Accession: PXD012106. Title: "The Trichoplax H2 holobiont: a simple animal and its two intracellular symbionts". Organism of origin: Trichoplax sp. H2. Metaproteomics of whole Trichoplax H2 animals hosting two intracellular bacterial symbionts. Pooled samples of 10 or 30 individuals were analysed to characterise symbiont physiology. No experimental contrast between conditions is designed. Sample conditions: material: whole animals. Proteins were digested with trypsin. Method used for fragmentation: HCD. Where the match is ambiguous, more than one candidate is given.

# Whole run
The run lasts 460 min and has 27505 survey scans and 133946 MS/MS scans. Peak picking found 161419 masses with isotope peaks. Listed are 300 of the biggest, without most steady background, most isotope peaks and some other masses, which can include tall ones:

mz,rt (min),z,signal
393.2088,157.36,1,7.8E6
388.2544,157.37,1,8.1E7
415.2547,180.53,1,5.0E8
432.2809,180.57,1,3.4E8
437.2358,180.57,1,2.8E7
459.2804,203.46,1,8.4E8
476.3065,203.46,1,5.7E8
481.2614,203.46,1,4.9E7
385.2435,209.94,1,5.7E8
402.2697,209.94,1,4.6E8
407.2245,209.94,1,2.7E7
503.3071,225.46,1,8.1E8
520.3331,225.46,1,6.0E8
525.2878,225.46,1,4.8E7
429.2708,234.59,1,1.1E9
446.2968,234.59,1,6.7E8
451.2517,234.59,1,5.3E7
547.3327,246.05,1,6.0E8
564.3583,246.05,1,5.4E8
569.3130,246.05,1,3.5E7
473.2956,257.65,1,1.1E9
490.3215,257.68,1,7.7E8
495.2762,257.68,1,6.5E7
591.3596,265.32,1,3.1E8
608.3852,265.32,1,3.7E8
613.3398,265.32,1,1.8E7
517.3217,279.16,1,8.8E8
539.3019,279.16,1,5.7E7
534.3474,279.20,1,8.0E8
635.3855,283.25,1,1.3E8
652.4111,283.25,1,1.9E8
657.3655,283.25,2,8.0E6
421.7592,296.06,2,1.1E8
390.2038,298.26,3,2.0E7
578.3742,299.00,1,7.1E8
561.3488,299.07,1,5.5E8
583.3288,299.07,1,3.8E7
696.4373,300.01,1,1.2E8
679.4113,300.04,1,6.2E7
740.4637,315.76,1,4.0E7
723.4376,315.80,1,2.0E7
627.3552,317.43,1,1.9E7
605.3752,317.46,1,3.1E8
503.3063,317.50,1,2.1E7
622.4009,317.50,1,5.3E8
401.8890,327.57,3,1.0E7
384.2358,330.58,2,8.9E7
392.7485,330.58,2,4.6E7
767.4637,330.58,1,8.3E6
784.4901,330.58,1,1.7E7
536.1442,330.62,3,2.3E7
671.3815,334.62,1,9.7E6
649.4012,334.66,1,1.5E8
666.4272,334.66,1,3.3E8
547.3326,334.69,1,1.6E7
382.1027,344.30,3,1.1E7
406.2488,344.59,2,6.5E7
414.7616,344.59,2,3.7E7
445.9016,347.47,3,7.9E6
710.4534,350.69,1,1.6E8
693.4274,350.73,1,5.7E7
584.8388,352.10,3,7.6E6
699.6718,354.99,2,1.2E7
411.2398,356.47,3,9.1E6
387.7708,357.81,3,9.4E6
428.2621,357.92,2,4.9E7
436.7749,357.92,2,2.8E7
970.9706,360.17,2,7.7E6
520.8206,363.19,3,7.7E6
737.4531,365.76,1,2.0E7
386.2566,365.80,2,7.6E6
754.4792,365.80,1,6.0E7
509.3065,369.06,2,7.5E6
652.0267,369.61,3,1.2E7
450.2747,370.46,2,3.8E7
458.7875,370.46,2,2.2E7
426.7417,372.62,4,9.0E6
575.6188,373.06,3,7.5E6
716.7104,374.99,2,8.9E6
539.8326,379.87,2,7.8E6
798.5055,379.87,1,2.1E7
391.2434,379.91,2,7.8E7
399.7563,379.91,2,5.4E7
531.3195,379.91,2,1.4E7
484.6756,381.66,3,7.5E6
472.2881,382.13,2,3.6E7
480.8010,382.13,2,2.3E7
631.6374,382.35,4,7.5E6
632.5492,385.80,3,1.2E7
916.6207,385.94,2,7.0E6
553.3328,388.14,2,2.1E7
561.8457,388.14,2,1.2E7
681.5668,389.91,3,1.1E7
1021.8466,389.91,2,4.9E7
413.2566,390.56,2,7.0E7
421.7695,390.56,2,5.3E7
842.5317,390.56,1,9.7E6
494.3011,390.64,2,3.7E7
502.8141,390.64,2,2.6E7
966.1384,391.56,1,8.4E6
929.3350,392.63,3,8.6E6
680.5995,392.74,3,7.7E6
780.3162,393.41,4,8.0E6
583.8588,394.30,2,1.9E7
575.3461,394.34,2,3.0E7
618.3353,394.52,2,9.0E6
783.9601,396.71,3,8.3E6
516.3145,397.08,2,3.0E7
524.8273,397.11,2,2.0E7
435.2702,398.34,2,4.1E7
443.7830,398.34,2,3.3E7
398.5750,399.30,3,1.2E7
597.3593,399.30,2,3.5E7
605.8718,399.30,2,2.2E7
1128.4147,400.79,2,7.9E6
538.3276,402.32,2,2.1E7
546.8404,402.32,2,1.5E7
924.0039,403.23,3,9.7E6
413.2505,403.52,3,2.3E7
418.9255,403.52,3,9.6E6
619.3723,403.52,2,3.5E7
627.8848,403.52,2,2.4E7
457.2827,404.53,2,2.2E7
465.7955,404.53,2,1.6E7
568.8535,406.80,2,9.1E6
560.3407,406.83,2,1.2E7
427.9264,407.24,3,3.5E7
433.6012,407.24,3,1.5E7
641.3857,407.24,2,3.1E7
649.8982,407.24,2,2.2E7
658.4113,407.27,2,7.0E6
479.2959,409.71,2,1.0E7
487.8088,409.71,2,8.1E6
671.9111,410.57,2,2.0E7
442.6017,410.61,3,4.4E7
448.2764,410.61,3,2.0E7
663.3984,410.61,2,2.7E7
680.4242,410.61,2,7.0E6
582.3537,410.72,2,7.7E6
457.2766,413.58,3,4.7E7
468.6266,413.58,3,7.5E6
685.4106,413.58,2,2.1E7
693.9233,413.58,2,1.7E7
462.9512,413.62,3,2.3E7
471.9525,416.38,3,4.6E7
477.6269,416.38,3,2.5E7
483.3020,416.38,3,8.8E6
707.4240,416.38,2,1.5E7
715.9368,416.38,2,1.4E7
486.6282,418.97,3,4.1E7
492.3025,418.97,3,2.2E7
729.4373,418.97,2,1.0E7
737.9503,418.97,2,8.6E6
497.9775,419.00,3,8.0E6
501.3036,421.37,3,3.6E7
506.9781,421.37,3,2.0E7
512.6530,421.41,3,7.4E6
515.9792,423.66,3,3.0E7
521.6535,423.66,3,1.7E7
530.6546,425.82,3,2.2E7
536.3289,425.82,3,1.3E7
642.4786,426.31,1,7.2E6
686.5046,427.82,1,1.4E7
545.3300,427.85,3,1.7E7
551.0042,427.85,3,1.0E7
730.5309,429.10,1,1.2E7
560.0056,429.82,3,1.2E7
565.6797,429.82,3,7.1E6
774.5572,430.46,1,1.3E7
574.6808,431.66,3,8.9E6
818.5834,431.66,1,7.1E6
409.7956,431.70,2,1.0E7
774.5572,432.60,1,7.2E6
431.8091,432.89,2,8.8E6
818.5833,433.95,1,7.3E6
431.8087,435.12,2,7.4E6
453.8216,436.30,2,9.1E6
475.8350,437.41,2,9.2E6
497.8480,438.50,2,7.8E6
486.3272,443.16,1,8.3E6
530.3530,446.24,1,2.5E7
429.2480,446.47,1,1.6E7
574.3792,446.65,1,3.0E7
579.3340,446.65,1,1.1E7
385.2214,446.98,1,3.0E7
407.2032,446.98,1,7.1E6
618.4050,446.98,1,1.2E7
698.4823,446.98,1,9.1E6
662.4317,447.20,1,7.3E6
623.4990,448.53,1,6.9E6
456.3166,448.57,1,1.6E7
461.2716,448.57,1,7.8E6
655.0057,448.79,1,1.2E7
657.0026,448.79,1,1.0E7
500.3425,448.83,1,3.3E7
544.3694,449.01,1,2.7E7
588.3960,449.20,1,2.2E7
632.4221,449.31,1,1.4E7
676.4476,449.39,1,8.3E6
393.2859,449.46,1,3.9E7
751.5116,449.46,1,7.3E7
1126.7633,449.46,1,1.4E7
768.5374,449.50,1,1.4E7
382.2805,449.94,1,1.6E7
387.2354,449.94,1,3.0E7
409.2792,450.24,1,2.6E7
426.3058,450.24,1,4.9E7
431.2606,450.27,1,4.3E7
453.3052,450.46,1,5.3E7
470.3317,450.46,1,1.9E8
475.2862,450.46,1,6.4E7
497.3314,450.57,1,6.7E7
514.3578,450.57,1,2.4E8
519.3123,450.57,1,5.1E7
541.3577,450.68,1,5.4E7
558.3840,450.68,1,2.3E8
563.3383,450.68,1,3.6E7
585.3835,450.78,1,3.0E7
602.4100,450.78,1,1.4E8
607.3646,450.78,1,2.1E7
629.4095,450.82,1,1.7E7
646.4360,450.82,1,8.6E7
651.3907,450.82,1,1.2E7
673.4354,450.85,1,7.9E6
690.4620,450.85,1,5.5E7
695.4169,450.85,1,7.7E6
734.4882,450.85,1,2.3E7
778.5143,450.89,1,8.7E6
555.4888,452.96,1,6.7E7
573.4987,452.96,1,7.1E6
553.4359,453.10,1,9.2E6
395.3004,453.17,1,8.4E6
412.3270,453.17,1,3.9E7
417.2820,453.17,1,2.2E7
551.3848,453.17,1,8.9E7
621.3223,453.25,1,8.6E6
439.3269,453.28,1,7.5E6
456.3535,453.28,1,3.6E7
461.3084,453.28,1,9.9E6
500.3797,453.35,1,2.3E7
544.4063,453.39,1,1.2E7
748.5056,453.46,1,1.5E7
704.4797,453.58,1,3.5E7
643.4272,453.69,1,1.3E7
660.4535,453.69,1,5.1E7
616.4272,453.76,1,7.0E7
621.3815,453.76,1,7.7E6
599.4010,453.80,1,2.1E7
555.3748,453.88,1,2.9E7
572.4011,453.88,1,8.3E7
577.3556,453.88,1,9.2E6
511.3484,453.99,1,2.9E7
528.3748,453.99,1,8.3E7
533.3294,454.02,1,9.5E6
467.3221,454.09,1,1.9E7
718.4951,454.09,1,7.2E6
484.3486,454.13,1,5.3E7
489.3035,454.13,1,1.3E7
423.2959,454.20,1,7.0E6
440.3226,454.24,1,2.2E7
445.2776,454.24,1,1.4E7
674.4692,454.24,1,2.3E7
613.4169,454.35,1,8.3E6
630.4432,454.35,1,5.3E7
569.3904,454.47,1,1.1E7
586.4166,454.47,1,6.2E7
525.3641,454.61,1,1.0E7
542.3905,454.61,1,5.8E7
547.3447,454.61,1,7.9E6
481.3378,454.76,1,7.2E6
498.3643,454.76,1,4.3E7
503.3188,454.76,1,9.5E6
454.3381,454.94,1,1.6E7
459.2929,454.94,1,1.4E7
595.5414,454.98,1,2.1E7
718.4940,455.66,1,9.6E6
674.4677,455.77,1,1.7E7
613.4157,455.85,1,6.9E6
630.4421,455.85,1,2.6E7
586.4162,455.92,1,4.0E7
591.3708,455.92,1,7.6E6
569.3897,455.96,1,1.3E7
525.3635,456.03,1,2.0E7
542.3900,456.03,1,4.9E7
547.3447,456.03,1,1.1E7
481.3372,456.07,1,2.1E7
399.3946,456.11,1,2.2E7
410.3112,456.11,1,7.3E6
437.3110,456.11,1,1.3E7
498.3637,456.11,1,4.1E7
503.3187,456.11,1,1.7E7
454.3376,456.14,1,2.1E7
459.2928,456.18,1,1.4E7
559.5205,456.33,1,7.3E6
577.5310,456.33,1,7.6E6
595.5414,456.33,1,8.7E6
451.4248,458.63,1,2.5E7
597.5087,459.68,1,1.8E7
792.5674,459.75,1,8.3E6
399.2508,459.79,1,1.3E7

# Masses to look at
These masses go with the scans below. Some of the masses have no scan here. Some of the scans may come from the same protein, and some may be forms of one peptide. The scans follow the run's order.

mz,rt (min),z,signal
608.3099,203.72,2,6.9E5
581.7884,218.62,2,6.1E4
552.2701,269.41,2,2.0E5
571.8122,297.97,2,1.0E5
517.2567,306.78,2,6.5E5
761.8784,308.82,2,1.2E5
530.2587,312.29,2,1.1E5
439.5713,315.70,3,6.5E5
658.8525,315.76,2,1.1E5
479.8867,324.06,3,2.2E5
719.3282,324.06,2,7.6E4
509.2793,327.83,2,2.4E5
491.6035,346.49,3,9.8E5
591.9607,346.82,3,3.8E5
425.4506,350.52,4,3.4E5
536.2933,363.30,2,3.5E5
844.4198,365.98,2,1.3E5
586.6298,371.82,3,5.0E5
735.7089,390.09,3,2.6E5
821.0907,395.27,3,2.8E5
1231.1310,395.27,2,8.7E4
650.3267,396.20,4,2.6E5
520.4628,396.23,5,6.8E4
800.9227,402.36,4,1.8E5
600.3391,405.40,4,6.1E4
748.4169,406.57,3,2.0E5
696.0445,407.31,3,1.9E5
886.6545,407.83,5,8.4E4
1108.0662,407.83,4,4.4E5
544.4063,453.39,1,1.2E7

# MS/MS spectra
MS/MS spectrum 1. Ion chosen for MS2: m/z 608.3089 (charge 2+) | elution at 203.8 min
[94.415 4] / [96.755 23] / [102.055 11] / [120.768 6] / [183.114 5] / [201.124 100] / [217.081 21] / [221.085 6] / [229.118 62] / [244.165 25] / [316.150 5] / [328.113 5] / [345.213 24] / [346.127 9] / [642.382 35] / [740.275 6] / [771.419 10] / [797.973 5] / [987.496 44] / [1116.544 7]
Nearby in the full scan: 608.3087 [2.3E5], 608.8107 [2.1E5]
Top hit: VESEEPTVTPK - 99%
Explained peaks:
102.06: immonium E
201.12: a2
217.08: ES internal
229.12: b2
244.17: y2
316.15: b3
328.11: ESE-H2O internal
345.21: y3
346.13: ESE internal
642.38: y6
771.42: y7
987.50: y9
1116.54: y10

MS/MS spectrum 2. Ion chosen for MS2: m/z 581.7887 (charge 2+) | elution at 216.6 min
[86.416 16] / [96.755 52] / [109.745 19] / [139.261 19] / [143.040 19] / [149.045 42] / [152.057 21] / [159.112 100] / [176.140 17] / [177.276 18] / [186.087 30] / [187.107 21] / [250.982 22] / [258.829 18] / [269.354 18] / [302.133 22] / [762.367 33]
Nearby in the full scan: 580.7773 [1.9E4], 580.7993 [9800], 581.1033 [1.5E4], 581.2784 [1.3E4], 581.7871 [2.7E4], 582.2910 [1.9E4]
Top hit: SVDVGSDVTQR - 90%
Explained peaks:
159.11: a2
187.11: b2
302.13: b3
762.37: y7

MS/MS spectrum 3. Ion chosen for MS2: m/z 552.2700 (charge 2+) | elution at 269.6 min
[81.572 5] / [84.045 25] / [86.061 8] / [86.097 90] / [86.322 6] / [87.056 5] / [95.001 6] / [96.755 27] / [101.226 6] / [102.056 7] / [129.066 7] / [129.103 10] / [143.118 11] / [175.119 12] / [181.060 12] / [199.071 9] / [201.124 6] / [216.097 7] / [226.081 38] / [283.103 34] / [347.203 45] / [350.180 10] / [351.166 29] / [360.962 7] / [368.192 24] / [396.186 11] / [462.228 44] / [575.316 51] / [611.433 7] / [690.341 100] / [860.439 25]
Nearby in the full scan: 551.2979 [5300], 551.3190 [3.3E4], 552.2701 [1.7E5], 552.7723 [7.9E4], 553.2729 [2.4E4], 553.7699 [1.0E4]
Top hit: ENGLDIDATR - 99%
Explained peaks:
84.05: immonium E-H2O
86.10: immonium L/I
87.06: immonium N
102.06: a1
175.12: y1
216.10: a2
226.08: b2-H2O
283.10: b3-H2O
347.20: y3
396.19: b4-H2O
462.23: y4
575.32: y5
690.34: y6
860.44: y8

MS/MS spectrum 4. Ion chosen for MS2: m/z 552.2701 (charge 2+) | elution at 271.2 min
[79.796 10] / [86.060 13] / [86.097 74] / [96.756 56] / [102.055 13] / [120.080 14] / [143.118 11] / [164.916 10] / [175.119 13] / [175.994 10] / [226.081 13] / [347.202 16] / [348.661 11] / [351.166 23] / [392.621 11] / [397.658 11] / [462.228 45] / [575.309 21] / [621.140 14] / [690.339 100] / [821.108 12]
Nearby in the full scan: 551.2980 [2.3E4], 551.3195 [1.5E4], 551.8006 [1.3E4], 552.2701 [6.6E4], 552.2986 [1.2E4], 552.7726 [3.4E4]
Same precursor as scan 3, but 2 min later. Shared peaks include scan 3's y1, y3, y4, y5 and y6.
Top hit: ENGLDIDATR - 99%
Explained peaks:
86.10: immonium L/I
102.06: a1
175.12: y1
226.08: b2-H2O
347.20: y3
462.23: y4
575.31: y5
690.34: y6

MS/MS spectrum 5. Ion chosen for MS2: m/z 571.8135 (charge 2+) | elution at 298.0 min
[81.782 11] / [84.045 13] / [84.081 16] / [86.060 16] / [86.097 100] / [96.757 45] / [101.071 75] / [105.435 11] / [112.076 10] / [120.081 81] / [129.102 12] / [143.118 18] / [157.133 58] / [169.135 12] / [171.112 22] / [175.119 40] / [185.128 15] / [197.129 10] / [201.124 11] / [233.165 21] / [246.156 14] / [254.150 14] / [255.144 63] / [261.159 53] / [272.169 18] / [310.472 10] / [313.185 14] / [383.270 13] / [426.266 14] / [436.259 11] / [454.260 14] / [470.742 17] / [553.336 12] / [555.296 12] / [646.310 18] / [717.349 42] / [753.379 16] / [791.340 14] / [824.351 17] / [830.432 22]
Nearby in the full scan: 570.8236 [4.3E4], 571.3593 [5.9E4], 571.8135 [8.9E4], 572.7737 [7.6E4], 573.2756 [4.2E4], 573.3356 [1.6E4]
Top hit: ALQLAEENVR - 70%
Explained peaks:
84.05: immonium E-H2O
86.10: immonium L/I
101.07: immonium Q
157.13: a2
175.12: y1
185.13: b2
313.19: b3
426.27: b4
470.74: y8-H2O^2
646.31: y5
717.35: y6
830.43: y7

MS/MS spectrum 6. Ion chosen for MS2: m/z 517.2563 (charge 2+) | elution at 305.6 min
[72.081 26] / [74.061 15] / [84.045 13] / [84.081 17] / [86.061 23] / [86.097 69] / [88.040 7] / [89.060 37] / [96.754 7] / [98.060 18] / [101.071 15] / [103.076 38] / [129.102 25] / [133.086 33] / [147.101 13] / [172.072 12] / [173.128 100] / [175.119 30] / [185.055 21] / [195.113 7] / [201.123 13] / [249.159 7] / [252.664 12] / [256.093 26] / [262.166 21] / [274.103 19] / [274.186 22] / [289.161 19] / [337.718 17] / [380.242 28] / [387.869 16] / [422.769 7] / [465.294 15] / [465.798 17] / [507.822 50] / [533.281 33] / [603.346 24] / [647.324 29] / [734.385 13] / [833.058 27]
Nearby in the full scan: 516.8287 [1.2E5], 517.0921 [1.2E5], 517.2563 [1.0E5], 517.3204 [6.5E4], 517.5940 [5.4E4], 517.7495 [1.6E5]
Top hit: DSAINPFNR - 99%
Explained peaks:
86.10: immonium L/I
88.04: a1
175.12: y1
185.06: b2-H2O
256.09: b3-H2O
274.10: b3
289.16: y2
533.28: y4
647.32: y5

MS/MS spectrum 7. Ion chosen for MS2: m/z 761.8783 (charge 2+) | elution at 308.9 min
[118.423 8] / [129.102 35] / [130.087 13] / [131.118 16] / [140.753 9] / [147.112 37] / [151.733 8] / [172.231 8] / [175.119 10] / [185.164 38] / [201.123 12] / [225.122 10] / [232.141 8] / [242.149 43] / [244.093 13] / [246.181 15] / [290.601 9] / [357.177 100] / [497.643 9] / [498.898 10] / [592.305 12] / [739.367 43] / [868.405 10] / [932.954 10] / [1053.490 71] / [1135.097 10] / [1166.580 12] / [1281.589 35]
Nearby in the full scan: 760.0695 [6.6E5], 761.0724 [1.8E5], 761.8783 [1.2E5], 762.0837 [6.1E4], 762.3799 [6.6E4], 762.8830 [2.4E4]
Top hit: LQDIGQEFGTTTGR - 99%
Explained peaks:
175.12: y1
225.12: b2-NH3
232.14: y2
242.15: b2
244.09: QD internal
357.18: b3
592.31: y6
739.37: y7
868.41: y8
1053.49: y10
1166.58: y11
1281.59: y12

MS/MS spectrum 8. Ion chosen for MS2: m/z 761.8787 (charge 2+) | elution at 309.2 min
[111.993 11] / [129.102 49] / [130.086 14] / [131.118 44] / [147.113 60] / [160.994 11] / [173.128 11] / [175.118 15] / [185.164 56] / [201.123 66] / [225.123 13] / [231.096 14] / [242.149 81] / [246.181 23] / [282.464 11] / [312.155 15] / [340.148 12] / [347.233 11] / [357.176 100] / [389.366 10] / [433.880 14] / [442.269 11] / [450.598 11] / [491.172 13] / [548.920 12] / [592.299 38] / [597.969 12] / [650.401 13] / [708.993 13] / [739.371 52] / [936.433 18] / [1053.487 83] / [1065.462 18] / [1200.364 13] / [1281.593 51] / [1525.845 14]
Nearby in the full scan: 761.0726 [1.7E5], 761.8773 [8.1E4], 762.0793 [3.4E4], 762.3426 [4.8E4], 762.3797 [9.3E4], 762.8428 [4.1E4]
The same precursor as scan 7 and at about the same time. Shared peaks include scan 7's b2, b3, y1, y6, y7, y10 and y12.
Top hit: LQDIGQEFGTTTGR - 90%
Explained peaks:
175.12: y1
225.12: b2-NH3
242.15: b2
340.15: b3-NH3
357.18: b3
592.30: y6
739.37: y7
1053.49: y10
1281.59: y12

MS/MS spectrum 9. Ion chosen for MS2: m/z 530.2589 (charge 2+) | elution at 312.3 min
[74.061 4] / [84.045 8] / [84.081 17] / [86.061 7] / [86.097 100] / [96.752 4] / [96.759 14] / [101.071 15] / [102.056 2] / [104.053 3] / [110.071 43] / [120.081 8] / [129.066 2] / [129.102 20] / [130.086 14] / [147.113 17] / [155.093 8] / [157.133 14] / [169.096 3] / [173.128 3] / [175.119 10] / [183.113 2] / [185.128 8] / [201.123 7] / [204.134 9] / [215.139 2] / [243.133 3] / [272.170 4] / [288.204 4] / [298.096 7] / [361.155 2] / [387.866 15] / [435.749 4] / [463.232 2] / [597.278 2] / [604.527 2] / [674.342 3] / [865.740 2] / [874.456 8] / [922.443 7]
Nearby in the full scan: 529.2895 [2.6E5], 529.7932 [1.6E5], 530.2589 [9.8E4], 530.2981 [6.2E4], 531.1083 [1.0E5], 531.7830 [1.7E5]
Top hit: HC[+57.0215]VTVMQGK - 99%
Explained peaks:
74.06: immonium T
84.05: immonium Q-NH3
84.08: immonium K-NH3
101.07: immonium Q
104.05: immonium M
110.07: immonium H
129.10: y1-H2O
130.09: y1-NH3
147.11: y1
204.13: y2
298.10: b2
361.16: C[+57.0215]VT internal
463.23: y4
597.28: b5
922.44: y8

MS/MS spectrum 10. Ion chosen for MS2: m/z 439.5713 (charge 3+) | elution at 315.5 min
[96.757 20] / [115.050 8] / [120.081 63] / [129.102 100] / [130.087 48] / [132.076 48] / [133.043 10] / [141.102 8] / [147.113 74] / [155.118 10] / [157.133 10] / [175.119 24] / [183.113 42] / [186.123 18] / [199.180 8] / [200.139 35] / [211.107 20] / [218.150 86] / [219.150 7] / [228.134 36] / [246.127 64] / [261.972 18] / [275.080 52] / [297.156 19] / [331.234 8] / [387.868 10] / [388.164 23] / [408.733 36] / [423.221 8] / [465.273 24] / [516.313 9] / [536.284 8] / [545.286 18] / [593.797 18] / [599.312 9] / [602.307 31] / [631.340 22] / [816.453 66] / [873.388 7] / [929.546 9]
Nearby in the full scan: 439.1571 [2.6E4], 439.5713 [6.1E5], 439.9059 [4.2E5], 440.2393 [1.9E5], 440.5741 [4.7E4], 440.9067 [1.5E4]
Top hit: INC[+57.0215]IGKDNAIAK - 99%
Explained peaks:
129.10: y1-H2O
130.09: y1-NH3
133.04: immonium C(cam)
147.11: y1
186.12: GK internal
200.14: a2
211.11: b2-NH3
218.15: y2
228.13: b2
275.08: NC[+57.0215] internal
331.23: y3
388.16: b3
408.73: y8^2
465.27: y9^2
516.31: y5
536.28: y10-H2O^2
545.29: y10^2
593.80: y11-NH3^2
602.31: y11^2
631.34: y6
816.45: y8
929.55: y9

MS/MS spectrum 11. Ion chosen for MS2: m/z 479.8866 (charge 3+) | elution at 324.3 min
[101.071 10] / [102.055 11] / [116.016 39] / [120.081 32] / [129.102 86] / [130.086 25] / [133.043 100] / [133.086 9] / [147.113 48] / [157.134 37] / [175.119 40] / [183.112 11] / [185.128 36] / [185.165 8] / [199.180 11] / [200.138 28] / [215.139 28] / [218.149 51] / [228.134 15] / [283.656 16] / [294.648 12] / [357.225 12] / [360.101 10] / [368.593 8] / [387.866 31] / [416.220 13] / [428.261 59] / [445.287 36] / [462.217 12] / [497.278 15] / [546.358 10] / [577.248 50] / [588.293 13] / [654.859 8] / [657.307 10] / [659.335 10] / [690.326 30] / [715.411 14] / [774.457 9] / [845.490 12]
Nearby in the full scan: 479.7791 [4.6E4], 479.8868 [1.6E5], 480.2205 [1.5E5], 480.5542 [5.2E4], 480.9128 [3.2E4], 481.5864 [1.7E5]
Top hit: RISAC[+57.0215]C[+57.0215]LDEDAK - 99%
Explained peaks:
102.06: immonium E
129.10: y1-H2O
130.09: y1-NH3
133.04: immonium C(cam)
147.11: y1
200.14: y2-H2O
218.15: y2
294.65: b5^2
357.23: b3
360.10: DED internal
428.26: b4
462.22: y4
577.25: y5
588.29: b5
690.33: y6

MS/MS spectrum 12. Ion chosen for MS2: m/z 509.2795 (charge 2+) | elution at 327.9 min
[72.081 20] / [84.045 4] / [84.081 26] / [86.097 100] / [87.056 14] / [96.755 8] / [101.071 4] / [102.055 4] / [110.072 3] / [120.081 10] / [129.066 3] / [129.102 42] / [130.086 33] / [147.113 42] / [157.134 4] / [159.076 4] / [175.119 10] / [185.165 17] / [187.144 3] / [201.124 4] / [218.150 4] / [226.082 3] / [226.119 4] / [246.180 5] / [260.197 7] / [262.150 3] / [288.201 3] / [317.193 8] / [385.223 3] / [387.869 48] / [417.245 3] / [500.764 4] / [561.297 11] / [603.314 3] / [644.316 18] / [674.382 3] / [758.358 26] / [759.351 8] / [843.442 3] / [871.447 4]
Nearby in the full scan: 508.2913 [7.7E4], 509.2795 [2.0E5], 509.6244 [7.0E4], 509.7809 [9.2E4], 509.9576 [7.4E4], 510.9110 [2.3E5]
Top hit: RVEMQNLK - 90%
Explained peaks:
72.08: immonium V
84.05: immonium E-H2O
84.08: immonium K-NH3
86.10: immonium L/I
87.06: immonium N
101.07: immonium Q
102.06: immonium E
129.10: y1-H2O
130.09: y1-NH3
147.11: y1
260.20: y2
385.22: b3
500.76: precursor-NH3^2
644.32: b5
758.36: b6
843.44: y7-H2O
871.45: b7

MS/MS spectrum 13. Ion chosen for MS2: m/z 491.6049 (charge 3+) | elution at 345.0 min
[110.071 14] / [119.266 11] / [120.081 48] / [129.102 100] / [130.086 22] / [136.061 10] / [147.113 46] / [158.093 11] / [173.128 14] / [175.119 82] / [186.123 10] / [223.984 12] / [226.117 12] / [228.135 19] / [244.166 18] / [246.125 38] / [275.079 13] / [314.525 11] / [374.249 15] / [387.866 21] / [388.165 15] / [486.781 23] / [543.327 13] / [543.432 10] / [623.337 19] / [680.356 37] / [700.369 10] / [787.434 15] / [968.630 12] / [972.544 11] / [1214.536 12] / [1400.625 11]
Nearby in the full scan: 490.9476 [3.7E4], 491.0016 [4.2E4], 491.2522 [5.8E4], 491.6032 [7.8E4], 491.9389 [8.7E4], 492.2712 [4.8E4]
Relative to scan 10, the neutral mass is about 156.10 Da heavier. Shared peaks include that scan's b2 and b3. Shifted by that mass, divided by the ion's charge: scan 10's y2 to 374.25 (y3 here), y6 to 787.43 (y7 here), y8 to 972.54 (y9 here), y8^2 to 486.78 (y9^2 here), y9^2 to 543.33 (y10^2 here).
Top hit: INC[+57.0215]IGKDNAIAKR - 99%
Explained peaks:
158.09: y1-NH3
175.12: y1
228.14: b2
244.17: y4^2
374.25: y3
388.17: b3
486.78: y9^2
543.33: y10^2
623.34: y11^2
680.36: y12^2
787.43: y7
972.54: y9

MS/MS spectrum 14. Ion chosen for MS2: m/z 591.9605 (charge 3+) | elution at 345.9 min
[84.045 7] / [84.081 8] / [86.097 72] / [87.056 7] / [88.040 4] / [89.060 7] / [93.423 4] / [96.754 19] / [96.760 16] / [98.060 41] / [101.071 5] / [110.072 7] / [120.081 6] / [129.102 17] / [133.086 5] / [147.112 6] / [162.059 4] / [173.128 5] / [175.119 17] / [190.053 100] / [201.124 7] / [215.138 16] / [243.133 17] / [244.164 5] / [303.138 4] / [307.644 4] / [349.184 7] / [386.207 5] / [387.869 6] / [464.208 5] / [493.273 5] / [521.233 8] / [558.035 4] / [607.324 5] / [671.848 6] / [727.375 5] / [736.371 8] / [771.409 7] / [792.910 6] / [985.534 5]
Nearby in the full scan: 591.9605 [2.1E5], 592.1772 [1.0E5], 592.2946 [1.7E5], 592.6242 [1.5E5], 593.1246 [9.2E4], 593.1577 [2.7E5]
Top hit: [+42.0106]-M[+15.9949]IEEEVTLTHEKTR - 99%
Explained peaks:
84.05: immonium E-H2O
84.08: immonium K-NH3
86.10: immonium L/I
110.07: immonium H
162.06: a1
173.13: VT-CO internal
175.12: y1
190.05: b1
201.12: VT internal
215.14: TL internal
243.13: IE internal
303.14: b2
386.21: y6^2
493.27: y8^2
607.32: y10^2
671.85: y11^2
727.38: y12-H2O^2
736.37: y12^2
771.41: y6
792.91: y13^2
985.53: y8

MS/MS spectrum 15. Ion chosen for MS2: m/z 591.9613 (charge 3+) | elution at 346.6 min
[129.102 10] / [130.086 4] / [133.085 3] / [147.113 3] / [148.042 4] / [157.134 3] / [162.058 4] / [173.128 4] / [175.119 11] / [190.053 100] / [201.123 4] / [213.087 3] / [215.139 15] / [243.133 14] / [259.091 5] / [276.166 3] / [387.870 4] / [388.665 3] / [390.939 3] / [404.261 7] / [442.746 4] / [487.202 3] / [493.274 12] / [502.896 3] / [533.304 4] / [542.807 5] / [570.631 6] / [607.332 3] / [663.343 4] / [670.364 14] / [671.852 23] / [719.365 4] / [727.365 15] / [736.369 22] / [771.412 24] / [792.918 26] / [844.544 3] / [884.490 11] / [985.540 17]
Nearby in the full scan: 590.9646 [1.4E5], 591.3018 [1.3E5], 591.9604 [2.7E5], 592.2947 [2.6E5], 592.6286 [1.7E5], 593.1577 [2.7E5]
Same precursor as scan 14. The peaks in common include that scan's y1, y6, y8, y8^2, y10^2, y11^2, y12^2 and y13^2.
Top hit: [+42.0106]-M[+15.9949]IEEEVTLTHEKTR - 99%
Explained peaks:
162.06: a1
173.13: VT-CO internal
175.12: y1
190.05: b1
201.12: VT internal
215.14: TL internal
243.13: IE internal
259.09: EE internal
276.17: y2
404.26: y3
442.75: y7^2
487.20: EEEV internal
493.27: y8^2
533.30: y4
542.81: y9^2
570.63: precursor-CH4SO^3
607.33: y10^2
663.34: y11-NH3^2
670.36: y5
671.85: y11^2
727.37: y12-H2O^2
736.37: y12^2
771.41: y6
792.92: y13^2
884.49: y7
985.54: y8

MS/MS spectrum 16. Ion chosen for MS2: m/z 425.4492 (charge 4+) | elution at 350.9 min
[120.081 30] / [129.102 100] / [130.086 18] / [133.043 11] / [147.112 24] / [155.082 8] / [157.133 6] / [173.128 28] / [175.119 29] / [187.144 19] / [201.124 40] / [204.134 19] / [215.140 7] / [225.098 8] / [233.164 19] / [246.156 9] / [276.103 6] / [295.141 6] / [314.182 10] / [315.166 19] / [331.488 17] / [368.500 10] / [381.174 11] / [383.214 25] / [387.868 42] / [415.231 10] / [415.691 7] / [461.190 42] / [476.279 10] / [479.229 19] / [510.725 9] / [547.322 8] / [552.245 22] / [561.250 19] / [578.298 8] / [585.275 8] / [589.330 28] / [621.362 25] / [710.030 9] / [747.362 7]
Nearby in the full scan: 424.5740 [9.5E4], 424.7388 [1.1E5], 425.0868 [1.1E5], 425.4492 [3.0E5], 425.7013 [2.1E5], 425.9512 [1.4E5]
Top hit: ASHGDRHC[+57.0215]VTVM[+15.9949]QGK - 99%
Explained peaks:
129.10: y1-H2O
130.09: y1-NH3
133.04: immonium C(cam)
147.11: y1
204.13: y2
314.18: y3-H2O
315.17: y3-NH3
381.17: b7^2
415.23: y4-CH4SO
461.19: b8^2
479.23: y4
510.73: b9^2
552.25: b10-H2O^2
561.25: b10^2
578.30: y5

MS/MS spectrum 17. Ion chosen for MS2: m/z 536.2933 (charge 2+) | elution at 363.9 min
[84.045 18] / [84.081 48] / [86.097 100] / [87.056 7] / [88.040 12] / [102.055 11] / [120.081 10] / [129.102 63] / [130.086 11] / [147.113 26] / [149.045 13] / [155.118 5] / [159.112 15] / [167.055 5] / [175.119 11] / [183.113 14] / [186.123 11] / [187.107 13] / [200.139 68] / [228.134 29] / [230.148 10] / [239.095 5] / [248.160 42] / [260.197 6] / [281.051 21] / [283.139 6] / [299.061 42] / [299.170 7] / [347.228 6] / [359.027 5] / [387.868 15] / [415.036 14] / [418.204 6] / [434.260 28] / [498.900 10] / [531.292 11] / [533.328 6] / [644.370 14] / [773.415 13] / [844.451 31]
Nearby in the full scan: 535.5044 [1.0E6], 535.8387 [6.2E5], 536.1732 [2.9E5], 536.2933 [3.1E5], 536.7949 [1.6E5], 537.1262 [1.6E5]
Top hit: NLAELLNER - 99%
Explained peaks:
84.05: immonium E-H2O
86.10: immonium L/I
87.06: a1
102.06: immonium E
175.12: y1
200.14: a2
228.13: b2
299.17: b3
418.20: y3
531.29: y4
644.37: y5
773.42: y6
844.45: y7

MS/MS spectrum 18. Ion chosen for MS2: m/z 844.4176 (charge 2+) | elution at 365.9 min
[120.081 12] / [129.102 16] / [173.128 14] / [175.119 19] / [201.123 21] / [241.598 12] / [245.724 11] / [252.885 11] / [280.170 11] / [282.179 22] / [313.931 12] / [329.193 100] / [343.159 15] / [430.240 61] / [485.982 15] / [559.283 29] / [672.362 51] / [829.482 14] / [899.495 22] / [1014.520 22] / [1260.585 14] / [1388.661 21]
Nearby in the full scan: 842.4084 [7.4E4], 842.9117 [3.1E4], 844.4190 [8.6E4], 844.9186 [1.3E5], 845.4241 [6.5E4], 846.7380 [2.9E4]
Top hit: LSVENMDNLLETPGR - 99%
Explained peaks:
173.13: a2
175.12: y1
201.12: b2
282.18: b3-H2O
329.19: y3
343.16: VEN internal
430.24: y4
559.28: y5
672.36: y6
899.50: y8
1014.52: y9

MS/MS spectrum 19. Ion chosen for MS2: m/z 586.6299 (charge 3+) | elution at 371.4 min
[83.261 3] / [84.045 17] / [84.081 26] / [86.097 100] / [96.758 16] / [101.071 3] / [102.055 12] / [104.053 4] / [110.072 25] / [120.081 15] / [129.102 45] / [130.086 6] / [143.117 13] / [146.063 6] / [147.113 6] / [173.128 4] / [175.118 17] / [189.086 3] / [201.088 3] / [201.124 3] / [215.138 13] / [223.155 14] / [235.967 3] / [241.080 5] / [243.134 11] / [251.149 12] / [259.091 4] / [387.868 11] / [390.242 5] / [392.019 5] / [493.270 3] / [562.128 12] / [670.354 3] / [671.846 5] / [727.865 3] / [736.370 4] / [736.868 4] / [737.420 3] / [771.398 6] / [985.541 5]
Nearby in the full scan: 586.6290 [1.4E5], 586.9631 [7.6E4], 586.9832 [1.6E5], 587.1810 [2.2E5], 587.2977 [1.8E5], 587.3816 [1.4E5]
Relative to scan 14, this peptide measures about 15.99 Da lighter. Recurring here: that scan's y1, y6, y8, y8^2, y11^2 and y12^2.
Top hit: [+42.0106]-MIEEEVTLTHEKTR - 90%
Explained peaks:
84.05: immonium E-H2O
84.08: immonium K-NH3
86.10: immonium L/I
102.06: immonium E
104.05: immonium M
110.07: immonium H
146.06: a1
175.12: y1
493.27: y8^2
670.35: y5
671.85: y11^2
727.87: y12-NH3^2
736.37: y12^2
736.87: y12^2 M+1
771.40: y6
985.54: y8

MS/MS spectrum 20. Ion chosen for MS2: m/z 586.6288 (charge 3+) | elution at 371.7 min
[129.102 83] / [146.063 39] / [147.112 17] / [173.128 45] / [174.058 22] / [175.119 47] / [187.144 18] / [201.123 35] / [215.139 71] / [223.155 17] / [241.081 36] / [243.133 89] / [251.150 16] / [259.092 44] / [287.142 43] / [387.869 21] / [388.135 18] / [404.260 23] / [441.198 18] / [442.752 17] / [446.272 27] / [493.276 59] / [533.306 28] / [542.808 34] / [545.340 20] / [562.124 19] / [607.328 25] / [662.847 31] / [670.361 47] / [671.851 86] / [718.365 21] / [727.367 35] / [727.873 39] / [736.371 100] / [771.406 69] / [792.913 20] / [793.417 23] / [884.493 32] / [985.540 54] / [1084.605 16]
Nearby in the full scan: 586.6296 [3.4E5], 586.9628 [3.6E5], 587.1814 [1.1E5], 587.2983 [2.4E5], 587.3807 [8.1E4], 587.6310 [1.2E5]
Same precursor as scan 19 and at about the same time. Shared peaks include scan 19's y1, y5, y6, y8, y8^2, y11^2 and y12^2.
Top hit: [+42.0106]-MIEEEVTLTHEKTR - 99%
Explained peaks:
146.06: a1
173.13: VT-CO internal
174.06: b1
175.12: y1
187.14: TL-CO internal
201.12: VT internal
215.14: TL internal
241.08: EE-H2O internal
243.13: IE internal
259.09: EE internal
287.14: b2
388.14: EEE internal
404.26: y3
442.75: y7^2
493.28: y8^2
533.31: y4
542.81: y9^2
607.33: y10^2
662.85: y11-H2O^2
670.36: y5
671.85: y11^2
727.37: y12-H2O^2
727.87: y12-H2O^2 M+1
736.37: y12^2
771.41: y6
792.91: y13^2
793.42: y13^2 M+1
884.49: y7
985.54: y8
1084.61: y9

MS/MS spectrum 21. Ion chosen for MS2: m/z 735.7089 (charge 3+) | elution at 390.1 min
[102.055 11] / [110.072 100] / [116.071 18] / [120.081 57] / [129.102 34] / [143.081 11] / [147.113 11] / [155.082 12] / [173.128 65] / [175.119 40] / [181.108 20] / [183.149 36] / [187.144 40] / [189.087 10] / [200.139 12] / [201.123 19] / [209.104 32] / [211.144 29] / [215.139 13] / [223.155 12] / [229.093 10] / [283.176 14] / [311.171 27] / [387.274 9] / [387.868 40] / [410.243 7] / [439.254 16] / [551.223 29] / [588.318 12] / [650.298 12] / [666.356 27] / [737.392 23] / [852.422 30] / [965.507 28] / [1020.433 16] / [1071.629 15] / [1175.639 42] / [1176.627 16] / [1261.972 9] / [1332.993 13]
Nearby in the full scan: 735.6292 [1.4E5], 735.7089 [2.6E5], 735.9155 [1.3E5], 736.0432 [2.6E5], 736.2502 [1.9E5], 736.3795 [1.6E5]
Top hit: NNNSESVATLPLLDAGSFTVR - 90%
Explained peaks:
102.06: immonium E
120.08: immonium F
175.12: y1
229.09: b2
439.25: PLLD internal
588.32: y11^2
666.36: y6
737.39: y7
852.42: y8
965.51: y9
1175.64: y11

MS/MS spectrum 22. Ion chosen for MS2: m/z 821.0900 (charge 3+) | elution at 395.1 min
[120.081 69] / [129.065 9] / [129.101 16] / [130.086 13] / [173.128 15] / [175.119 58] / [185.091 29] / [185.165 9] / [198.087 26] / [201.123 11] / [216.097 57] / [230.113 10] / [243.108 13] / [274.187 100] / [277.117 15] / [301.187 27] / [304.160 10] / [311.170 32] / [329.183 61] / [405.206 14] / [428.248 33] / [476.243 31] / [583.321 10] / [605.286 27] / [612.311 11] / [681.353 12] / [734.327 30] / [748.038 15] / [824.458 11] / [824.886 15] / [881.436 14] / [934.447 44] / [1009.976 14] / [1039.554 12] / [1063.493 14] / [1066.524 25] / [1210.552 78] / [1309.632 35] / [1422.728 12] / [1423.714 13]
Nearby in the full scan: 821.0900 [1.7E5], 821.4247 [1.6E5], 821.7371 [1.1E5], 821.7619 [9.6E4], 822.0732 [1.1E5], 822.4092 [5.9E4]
Top hit: NTLVAAGAGGQVLVFELSEEATER - 99%
Explained peaks:
120.08: immonium F
129.07: AG internal
173.13: LS-CO internal
175.12: y1
198.09: b2-H2O
201.12: LS internal
216.10: b2
230.11: y4-NH3^2
243.11: GGQ internal
277.12: FE internal
301.19: a3
304.16: y2
311.17: b3-H2O
329.18: b3
405.21: y3
428.25: b4
476.24: y4
605.29: y5
681.35: b8-NH3
734.33: y6
934.45: y8
1039.55: b12
1063.49: y9
1210.55: y10
1309.63: y11
1422.73: y12

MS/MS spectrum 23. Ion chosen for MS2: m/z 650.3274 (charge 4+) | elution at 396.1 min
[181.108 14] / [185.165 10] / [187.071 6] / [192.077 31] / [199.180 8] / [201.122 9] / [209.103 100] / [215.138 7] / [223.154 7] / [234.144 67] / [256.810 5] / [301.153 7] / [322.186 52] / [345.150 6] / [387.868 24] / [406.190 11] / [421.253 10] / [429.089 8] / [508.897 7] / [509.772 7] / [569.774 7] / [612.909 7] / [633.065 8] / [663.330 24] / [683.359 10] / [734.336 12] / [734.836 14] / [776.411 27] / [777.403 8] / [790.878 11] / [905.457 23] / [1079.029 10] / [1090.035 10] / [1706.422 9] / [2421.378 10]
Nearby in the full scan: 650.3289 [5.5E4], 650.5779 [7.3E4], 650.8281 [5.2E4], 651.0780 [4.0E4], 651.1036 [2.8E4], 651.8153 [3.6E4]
Top hit: AHLVFDFHQEADGLLELEKGDSK - 99%
Explained peaks:
181.11: a2
187.07: AD internal
209.10: b2
234.14: y2
322.19: b3
406.19: y4
421.25: b4
509.77: y9^2
663.33: y6
683.36: b6
734.34: b13^2
734.84: b13^2 M+1
776.41: y7
790.88: b14^2
905.46: y8

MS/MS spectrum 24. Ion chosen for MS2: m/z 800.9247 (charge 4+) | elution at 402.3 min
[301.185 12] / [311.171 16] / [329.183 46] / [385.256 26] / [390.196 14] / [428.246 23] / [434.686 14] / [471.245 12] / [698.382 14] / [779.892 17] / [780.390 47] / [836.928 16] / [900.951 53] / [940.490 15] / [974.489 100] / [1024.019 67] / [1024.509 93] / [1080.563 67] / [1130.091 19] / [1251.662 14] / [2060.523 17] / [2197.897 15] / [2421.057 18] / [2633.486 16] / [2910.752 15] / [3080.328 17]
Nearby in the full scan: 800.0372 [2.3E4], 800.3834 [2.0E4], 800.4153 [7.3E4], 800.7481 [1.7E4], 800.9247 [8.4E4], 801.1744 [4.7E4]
Top hit: NTLVAAGAGGQVLVFELSEEATERELEPIR isolated at M+2 - 90%
Explained peaks:
301.19: a3
311.17: b3-H2O
329.18: b3
385.26: y3
428.25: b4
698.38: b8
779.89: y13^2
780.39: y13^2 M+1
900.95: y15^2
940.49: b11
974.49: y16^2
1024.02: y17^2
1080.56: y18^2
1130.09: y19^2

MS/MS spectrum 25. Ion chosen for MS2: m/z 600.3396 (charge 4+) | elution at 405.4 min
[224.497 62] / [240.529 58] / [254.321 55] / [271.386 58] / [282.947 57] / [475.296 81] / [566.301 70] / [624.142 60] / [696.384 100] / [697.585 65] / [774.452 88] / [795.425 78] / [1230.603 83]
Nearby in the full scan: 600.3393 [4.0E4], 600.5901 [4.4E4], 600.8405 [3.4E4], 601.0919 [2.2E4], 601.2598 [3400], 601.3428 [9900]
Top hit: LAKENAPAIVFIDEIDAIATKR - 60%
Explained peaks:
475.30: y4
566.30: y10^2
696.38: y12^2
774.45: y7
795.43: b8

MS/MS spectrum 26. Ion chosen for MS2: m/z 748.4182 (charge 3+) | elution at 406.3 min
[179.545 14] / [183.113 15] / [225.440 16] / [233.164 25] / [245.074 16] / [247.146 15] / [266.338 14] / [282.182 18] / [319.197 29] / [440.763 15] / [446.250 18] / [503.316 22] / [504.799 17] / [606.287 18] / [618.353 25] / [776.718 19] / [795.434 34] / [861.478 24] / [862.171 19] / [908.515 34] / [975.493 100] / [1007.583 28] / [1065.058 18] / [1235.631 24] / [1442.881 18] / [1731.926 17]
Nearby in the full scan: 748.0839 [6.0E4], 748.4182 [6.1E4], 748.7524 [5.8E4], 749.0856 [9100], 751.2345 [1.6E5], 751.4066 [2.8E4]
Top hit: LAKENAPAIVFIDEIDAIATK isolated at M+1 - 90%
Explained peaks:
245.07: DE internal
282.18: PAI internal
319.20: y3
446.25: b9-NH3^2
503.32: y5
618.35: y6
795.43: b8
908.52: b9
975.49: y9
1007.58: b10
1065.06: y20^2
1235.63: y11

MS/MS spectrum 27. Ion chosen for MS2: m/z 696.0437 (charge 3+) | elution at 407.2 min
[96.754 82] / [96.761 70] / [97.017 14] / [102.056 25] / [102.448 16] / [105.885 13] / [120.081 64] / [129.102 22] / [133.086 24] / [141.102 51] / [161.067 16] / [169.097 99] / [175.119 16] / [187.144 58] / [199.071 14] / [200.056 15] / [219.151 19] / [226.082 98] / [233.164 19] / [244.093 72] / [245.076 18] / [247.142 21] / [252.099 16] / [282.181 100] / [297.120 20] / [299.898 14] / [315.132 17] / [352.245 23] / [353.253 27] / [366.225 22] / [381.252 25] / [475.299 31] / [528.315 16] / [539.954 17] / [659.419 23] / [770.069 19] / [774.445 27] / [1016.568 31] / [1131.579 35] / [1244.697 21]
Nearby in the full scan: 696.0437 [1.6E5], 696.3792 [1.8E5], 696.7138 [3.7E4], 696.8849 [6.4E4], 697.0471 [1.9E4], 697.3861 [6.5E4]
Top hit: ENAPAIVFIDEIDAIATKR - 99%
Explained peaks:
102.06: a1
120.08: immonium F
175.12: y1
226.08: b2-H2O
244.09: b2
282.18: PAI internal
297.12: b3-H2O
315.13: b3
381.25: PAIV internal
475.30: y4
528.32: PAIVF internal
659.42: y6
774.45: y7
1016.57: y9
1244.70: y11

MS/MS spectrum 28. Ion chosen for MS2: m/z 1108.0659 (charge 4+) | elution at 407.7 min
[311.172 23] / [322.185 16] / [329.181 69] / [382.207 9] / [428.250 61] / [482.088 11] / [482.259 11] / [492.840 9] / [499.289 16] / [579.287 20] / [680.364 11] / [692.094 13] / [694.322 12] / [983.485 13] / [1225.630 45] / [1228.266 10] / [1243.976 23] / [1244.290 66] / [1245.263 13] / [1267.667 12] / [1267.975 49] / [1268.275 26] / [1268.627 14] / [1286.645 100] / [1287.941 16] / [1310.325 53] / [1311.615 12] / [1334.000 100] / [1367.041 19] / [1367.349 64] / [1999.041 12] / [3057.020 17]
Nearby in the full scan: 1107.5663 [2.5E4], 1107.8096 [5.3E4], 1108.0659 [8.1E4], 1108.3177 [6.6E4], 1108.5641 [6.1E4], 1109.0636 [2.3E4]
Top hit: NTLVAAGAGGQVLVFELSEEATERELEPIRIDLPDDQEFR isolated at M+2 - 60%
Explained peaks:
311.17: b3-H2O
322.19: y2
329.18: b3
428.25: b4
482.26: b5-NH3
499.29: b5
579.29: y4
680.36: b8-H2O
694.32: y5
1243.98: y32^3
1286.65: b25^2
1310.33: y35^3
1334.00: y36^3
1367.04: y37^3

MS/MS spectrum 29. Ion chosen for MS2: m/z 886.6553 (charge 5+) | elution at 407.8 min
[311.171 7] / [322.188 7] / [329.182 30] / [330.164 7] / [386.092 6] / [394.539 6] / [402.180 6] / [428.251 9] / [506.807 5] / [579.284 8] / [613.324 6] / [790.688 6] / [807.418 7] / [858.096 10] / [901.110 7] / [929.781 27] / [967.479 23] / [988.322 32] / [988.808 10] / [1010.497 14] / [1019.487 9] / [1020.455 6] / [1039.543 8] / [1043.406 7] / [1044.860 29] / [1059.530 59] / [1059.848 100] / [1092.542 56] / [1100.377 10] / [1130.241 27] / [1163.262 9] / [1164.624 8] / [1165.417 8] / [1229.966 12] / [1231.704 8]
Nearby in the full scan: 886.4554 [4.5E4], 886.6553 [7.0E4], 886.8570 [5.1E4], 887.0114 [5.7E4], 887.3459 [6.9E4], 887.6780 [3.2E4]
Top hit: NTLVAAGAGGQVLVFELSEEATERELEPIRIDLPDDQEFR isolated at M+2 - 90%
Explained peaks:
311.17: b3-H2O
322.19: y2
329.18: b3
330.16: ELS internal
428.25: b4
579.28: y4
807.42: y13^2
929.78: y23^3
967.48: y24^3
1010.50: y25^3
1019.49: y8
1039.54: b12
1059.53: y26^3
1092.54: y27^3
1130.24: y28^3
1163.26: y29^3

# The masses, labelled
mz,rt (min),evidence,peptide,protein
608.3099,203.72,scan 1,VESEEPTVTPK,Myb-like domain-containing protein (B3RK55)
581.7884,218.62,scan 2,SVDVGSDVTQR,Uncharacterized protein (B3SEE2)
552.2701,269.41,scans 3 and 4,ENGLDIDATR,Myb-like domain-containing protein (B3RK55)
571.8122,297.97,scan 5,ALQLAEENVR (uncertain),"a variant or close relative of Uncharacterized protein (B3SEE2), if the peptide is right"
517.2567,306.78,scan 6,DSAINPFNR,Lethal giant larvae homologue 2 domain-containing protein (B3S8G3)
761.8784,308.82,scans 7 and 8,LQDIGQEFGTTTGR,TRIADDRAFT_26635
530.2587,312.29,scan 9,HC[+57.0215]VTVMQGK,Lethal giant larvae homologue 2 domain-containing protein (B3S8G3)
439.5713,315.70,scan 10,INC[+57.0215]IGKDNAIAK,Lethal giant larvae homologue 2 domain-containing protein (B3S8G3)
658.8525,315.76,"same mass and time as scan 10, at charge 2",INC[+57.0215]IGKDNAIAK,Lethal giant larvae homologue 2 domain-containing protein (B3S8G3)
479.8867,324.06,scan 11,RISAC[+57.0215]C[+57.0215]LDEDAK,Lethal giant larvae homologue 2 domain-containing protein (B3S8G3)
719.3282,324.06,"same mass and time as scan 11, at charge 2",RISAC[+57.0215]C[+57.0215]LDEDAK,Lethal giant larvae homologue 2 domain-containing protein (B3S8G3)
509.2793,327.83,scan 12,RVEMQNLK,Myb-like domain-containing protein (B3RK55)
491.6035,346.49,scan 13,INC[+57.0215]IGKDNAIAKR,Lethal giant larvae homologue 2 domain-containing protein (B3S8G3)
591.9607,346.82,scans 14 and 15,[+42.0106]-M[+15.9949]IEEEVTLTHEKTR,Myb-like domain-containing protein (B3RK55)
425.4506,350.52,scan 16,ASHGDRHC[+57.0215]VTVM[+15.9949]QGK,Lethal giant larvae homologue 2 domain-containing protein (B3S8G3)
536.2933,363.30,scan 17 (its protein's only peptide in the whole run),NLAELLNER,GOLD domain-containing protein (B3S7R9) (rests on one peptide)
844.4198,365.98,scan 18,LSVENMDNLLETPGR,Alpha-2-macroglobulin domain-containing protein (B3RVT6)
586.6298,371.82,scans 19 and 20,[+42.0106]-MIEEEVTLTHEKTR,Myb-like domain-containing protein (B3RK55)
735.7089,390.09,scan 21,NNNSESVATLPLLDAGSFTVR,Myb-like domain-containing protein (B3RK55)
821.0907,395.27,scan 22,NTLVAAGAGGQVLVFELSEEATER,Lethal giant larvae homologue 2 domain-containing protein (B3S8G3)
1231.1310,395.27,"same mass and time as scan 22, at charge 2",NTLVAAGAGGQVLVFELSEEATER,Lethal giant larvae homologue 2 domain-containing protein (B3S8G3)
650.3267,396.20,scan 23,AHLVFDFHQEADGLLELEKGDSK,TRIADDRAFT_26635
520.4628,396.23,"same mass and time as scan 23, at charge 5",AHLVFDFHQEADGLLELEKGDSK,TRIADDRAFT_26635
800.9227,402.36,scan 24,NTLVAAGAGGQVLVFELSEEATERELEPIR isolated at M+2,Lethal giant larvae homologue 2 domain-containing protein (B3S8G3)
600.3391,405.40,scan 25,LAKENAPAIVFIDEIDAIATKR (uncertain),"AAA+ ATPase domain-containing protein (B3RW83), if the peptide is right"
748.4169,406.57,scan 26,LAKENAPAIVFIDEIDAIATK isolated at M+1,AAA+ ATPase domain-containing protein (B3RW83)
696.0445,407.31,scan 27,ENAPAIVFIDEIDAIATKR,AAA+ ATPase domain-containing protein (B3RW83)
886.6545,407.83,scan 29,NTLVAAGAGGQVLVFELSEEATERELEPIRIDLPDDQEFR isolated at M+2,Lethal giant larvae homologue 2 domain-containing protein (B3S8G3)
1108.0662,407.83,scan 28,NTLVAAGAGGQVLVFELSEEATERELEPIRIDLPDDQEFR isolated at M+2 (uncertain),"Lethal giant larvae homologue 2 domain-containing protein (B3S8G3), if the peptide is right"
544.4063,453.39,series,"probably a PEG-type polymer or detergent, one of a series with steps of C2H4O",-

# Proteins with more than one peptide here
- Scans 1, 3, 4, 12, 14, 15, 19, 20 and 21: 5 peptides of Myb-like domain-containing protein (TRIADDRAFT_51630, B3RK55, Trichoplax adhaerens). These scans cover residues 1-14, 64-73, 117-127, 134-154 and 195-202 of its 243 residues.
- Scans 6, 9, 10, 11, 13, 16, 22, 24 and 29: 9 peptides of Lethal giant larvae homologue 2 domain-containing protein (TRIADDRAFT_31093, B3S8G3, Trichoplax adhaerens). These scans cover residues 99-110, 270-284, 478-517, 594-602 and 831-843 of its 900 residues. Scan 28 may belong here too.
- Scans 7, 8 and 23: 2 peptides of Adenylosuccinate synthetase (TRIADDRAFT_26635, B3S0D3, Trichoplax adhaerens). These scans cover residues 122-144 and 307-320 of its 442 residues.
- Scans 26 and 27: 2 peptides of AAA+ ATPase domain-containing protein (TRIADDRAFT_50249, B3RW83, Trichoplax adhaerens). These scans cover residues 227-248 of its 392 residues. Scan 25 may belong here too.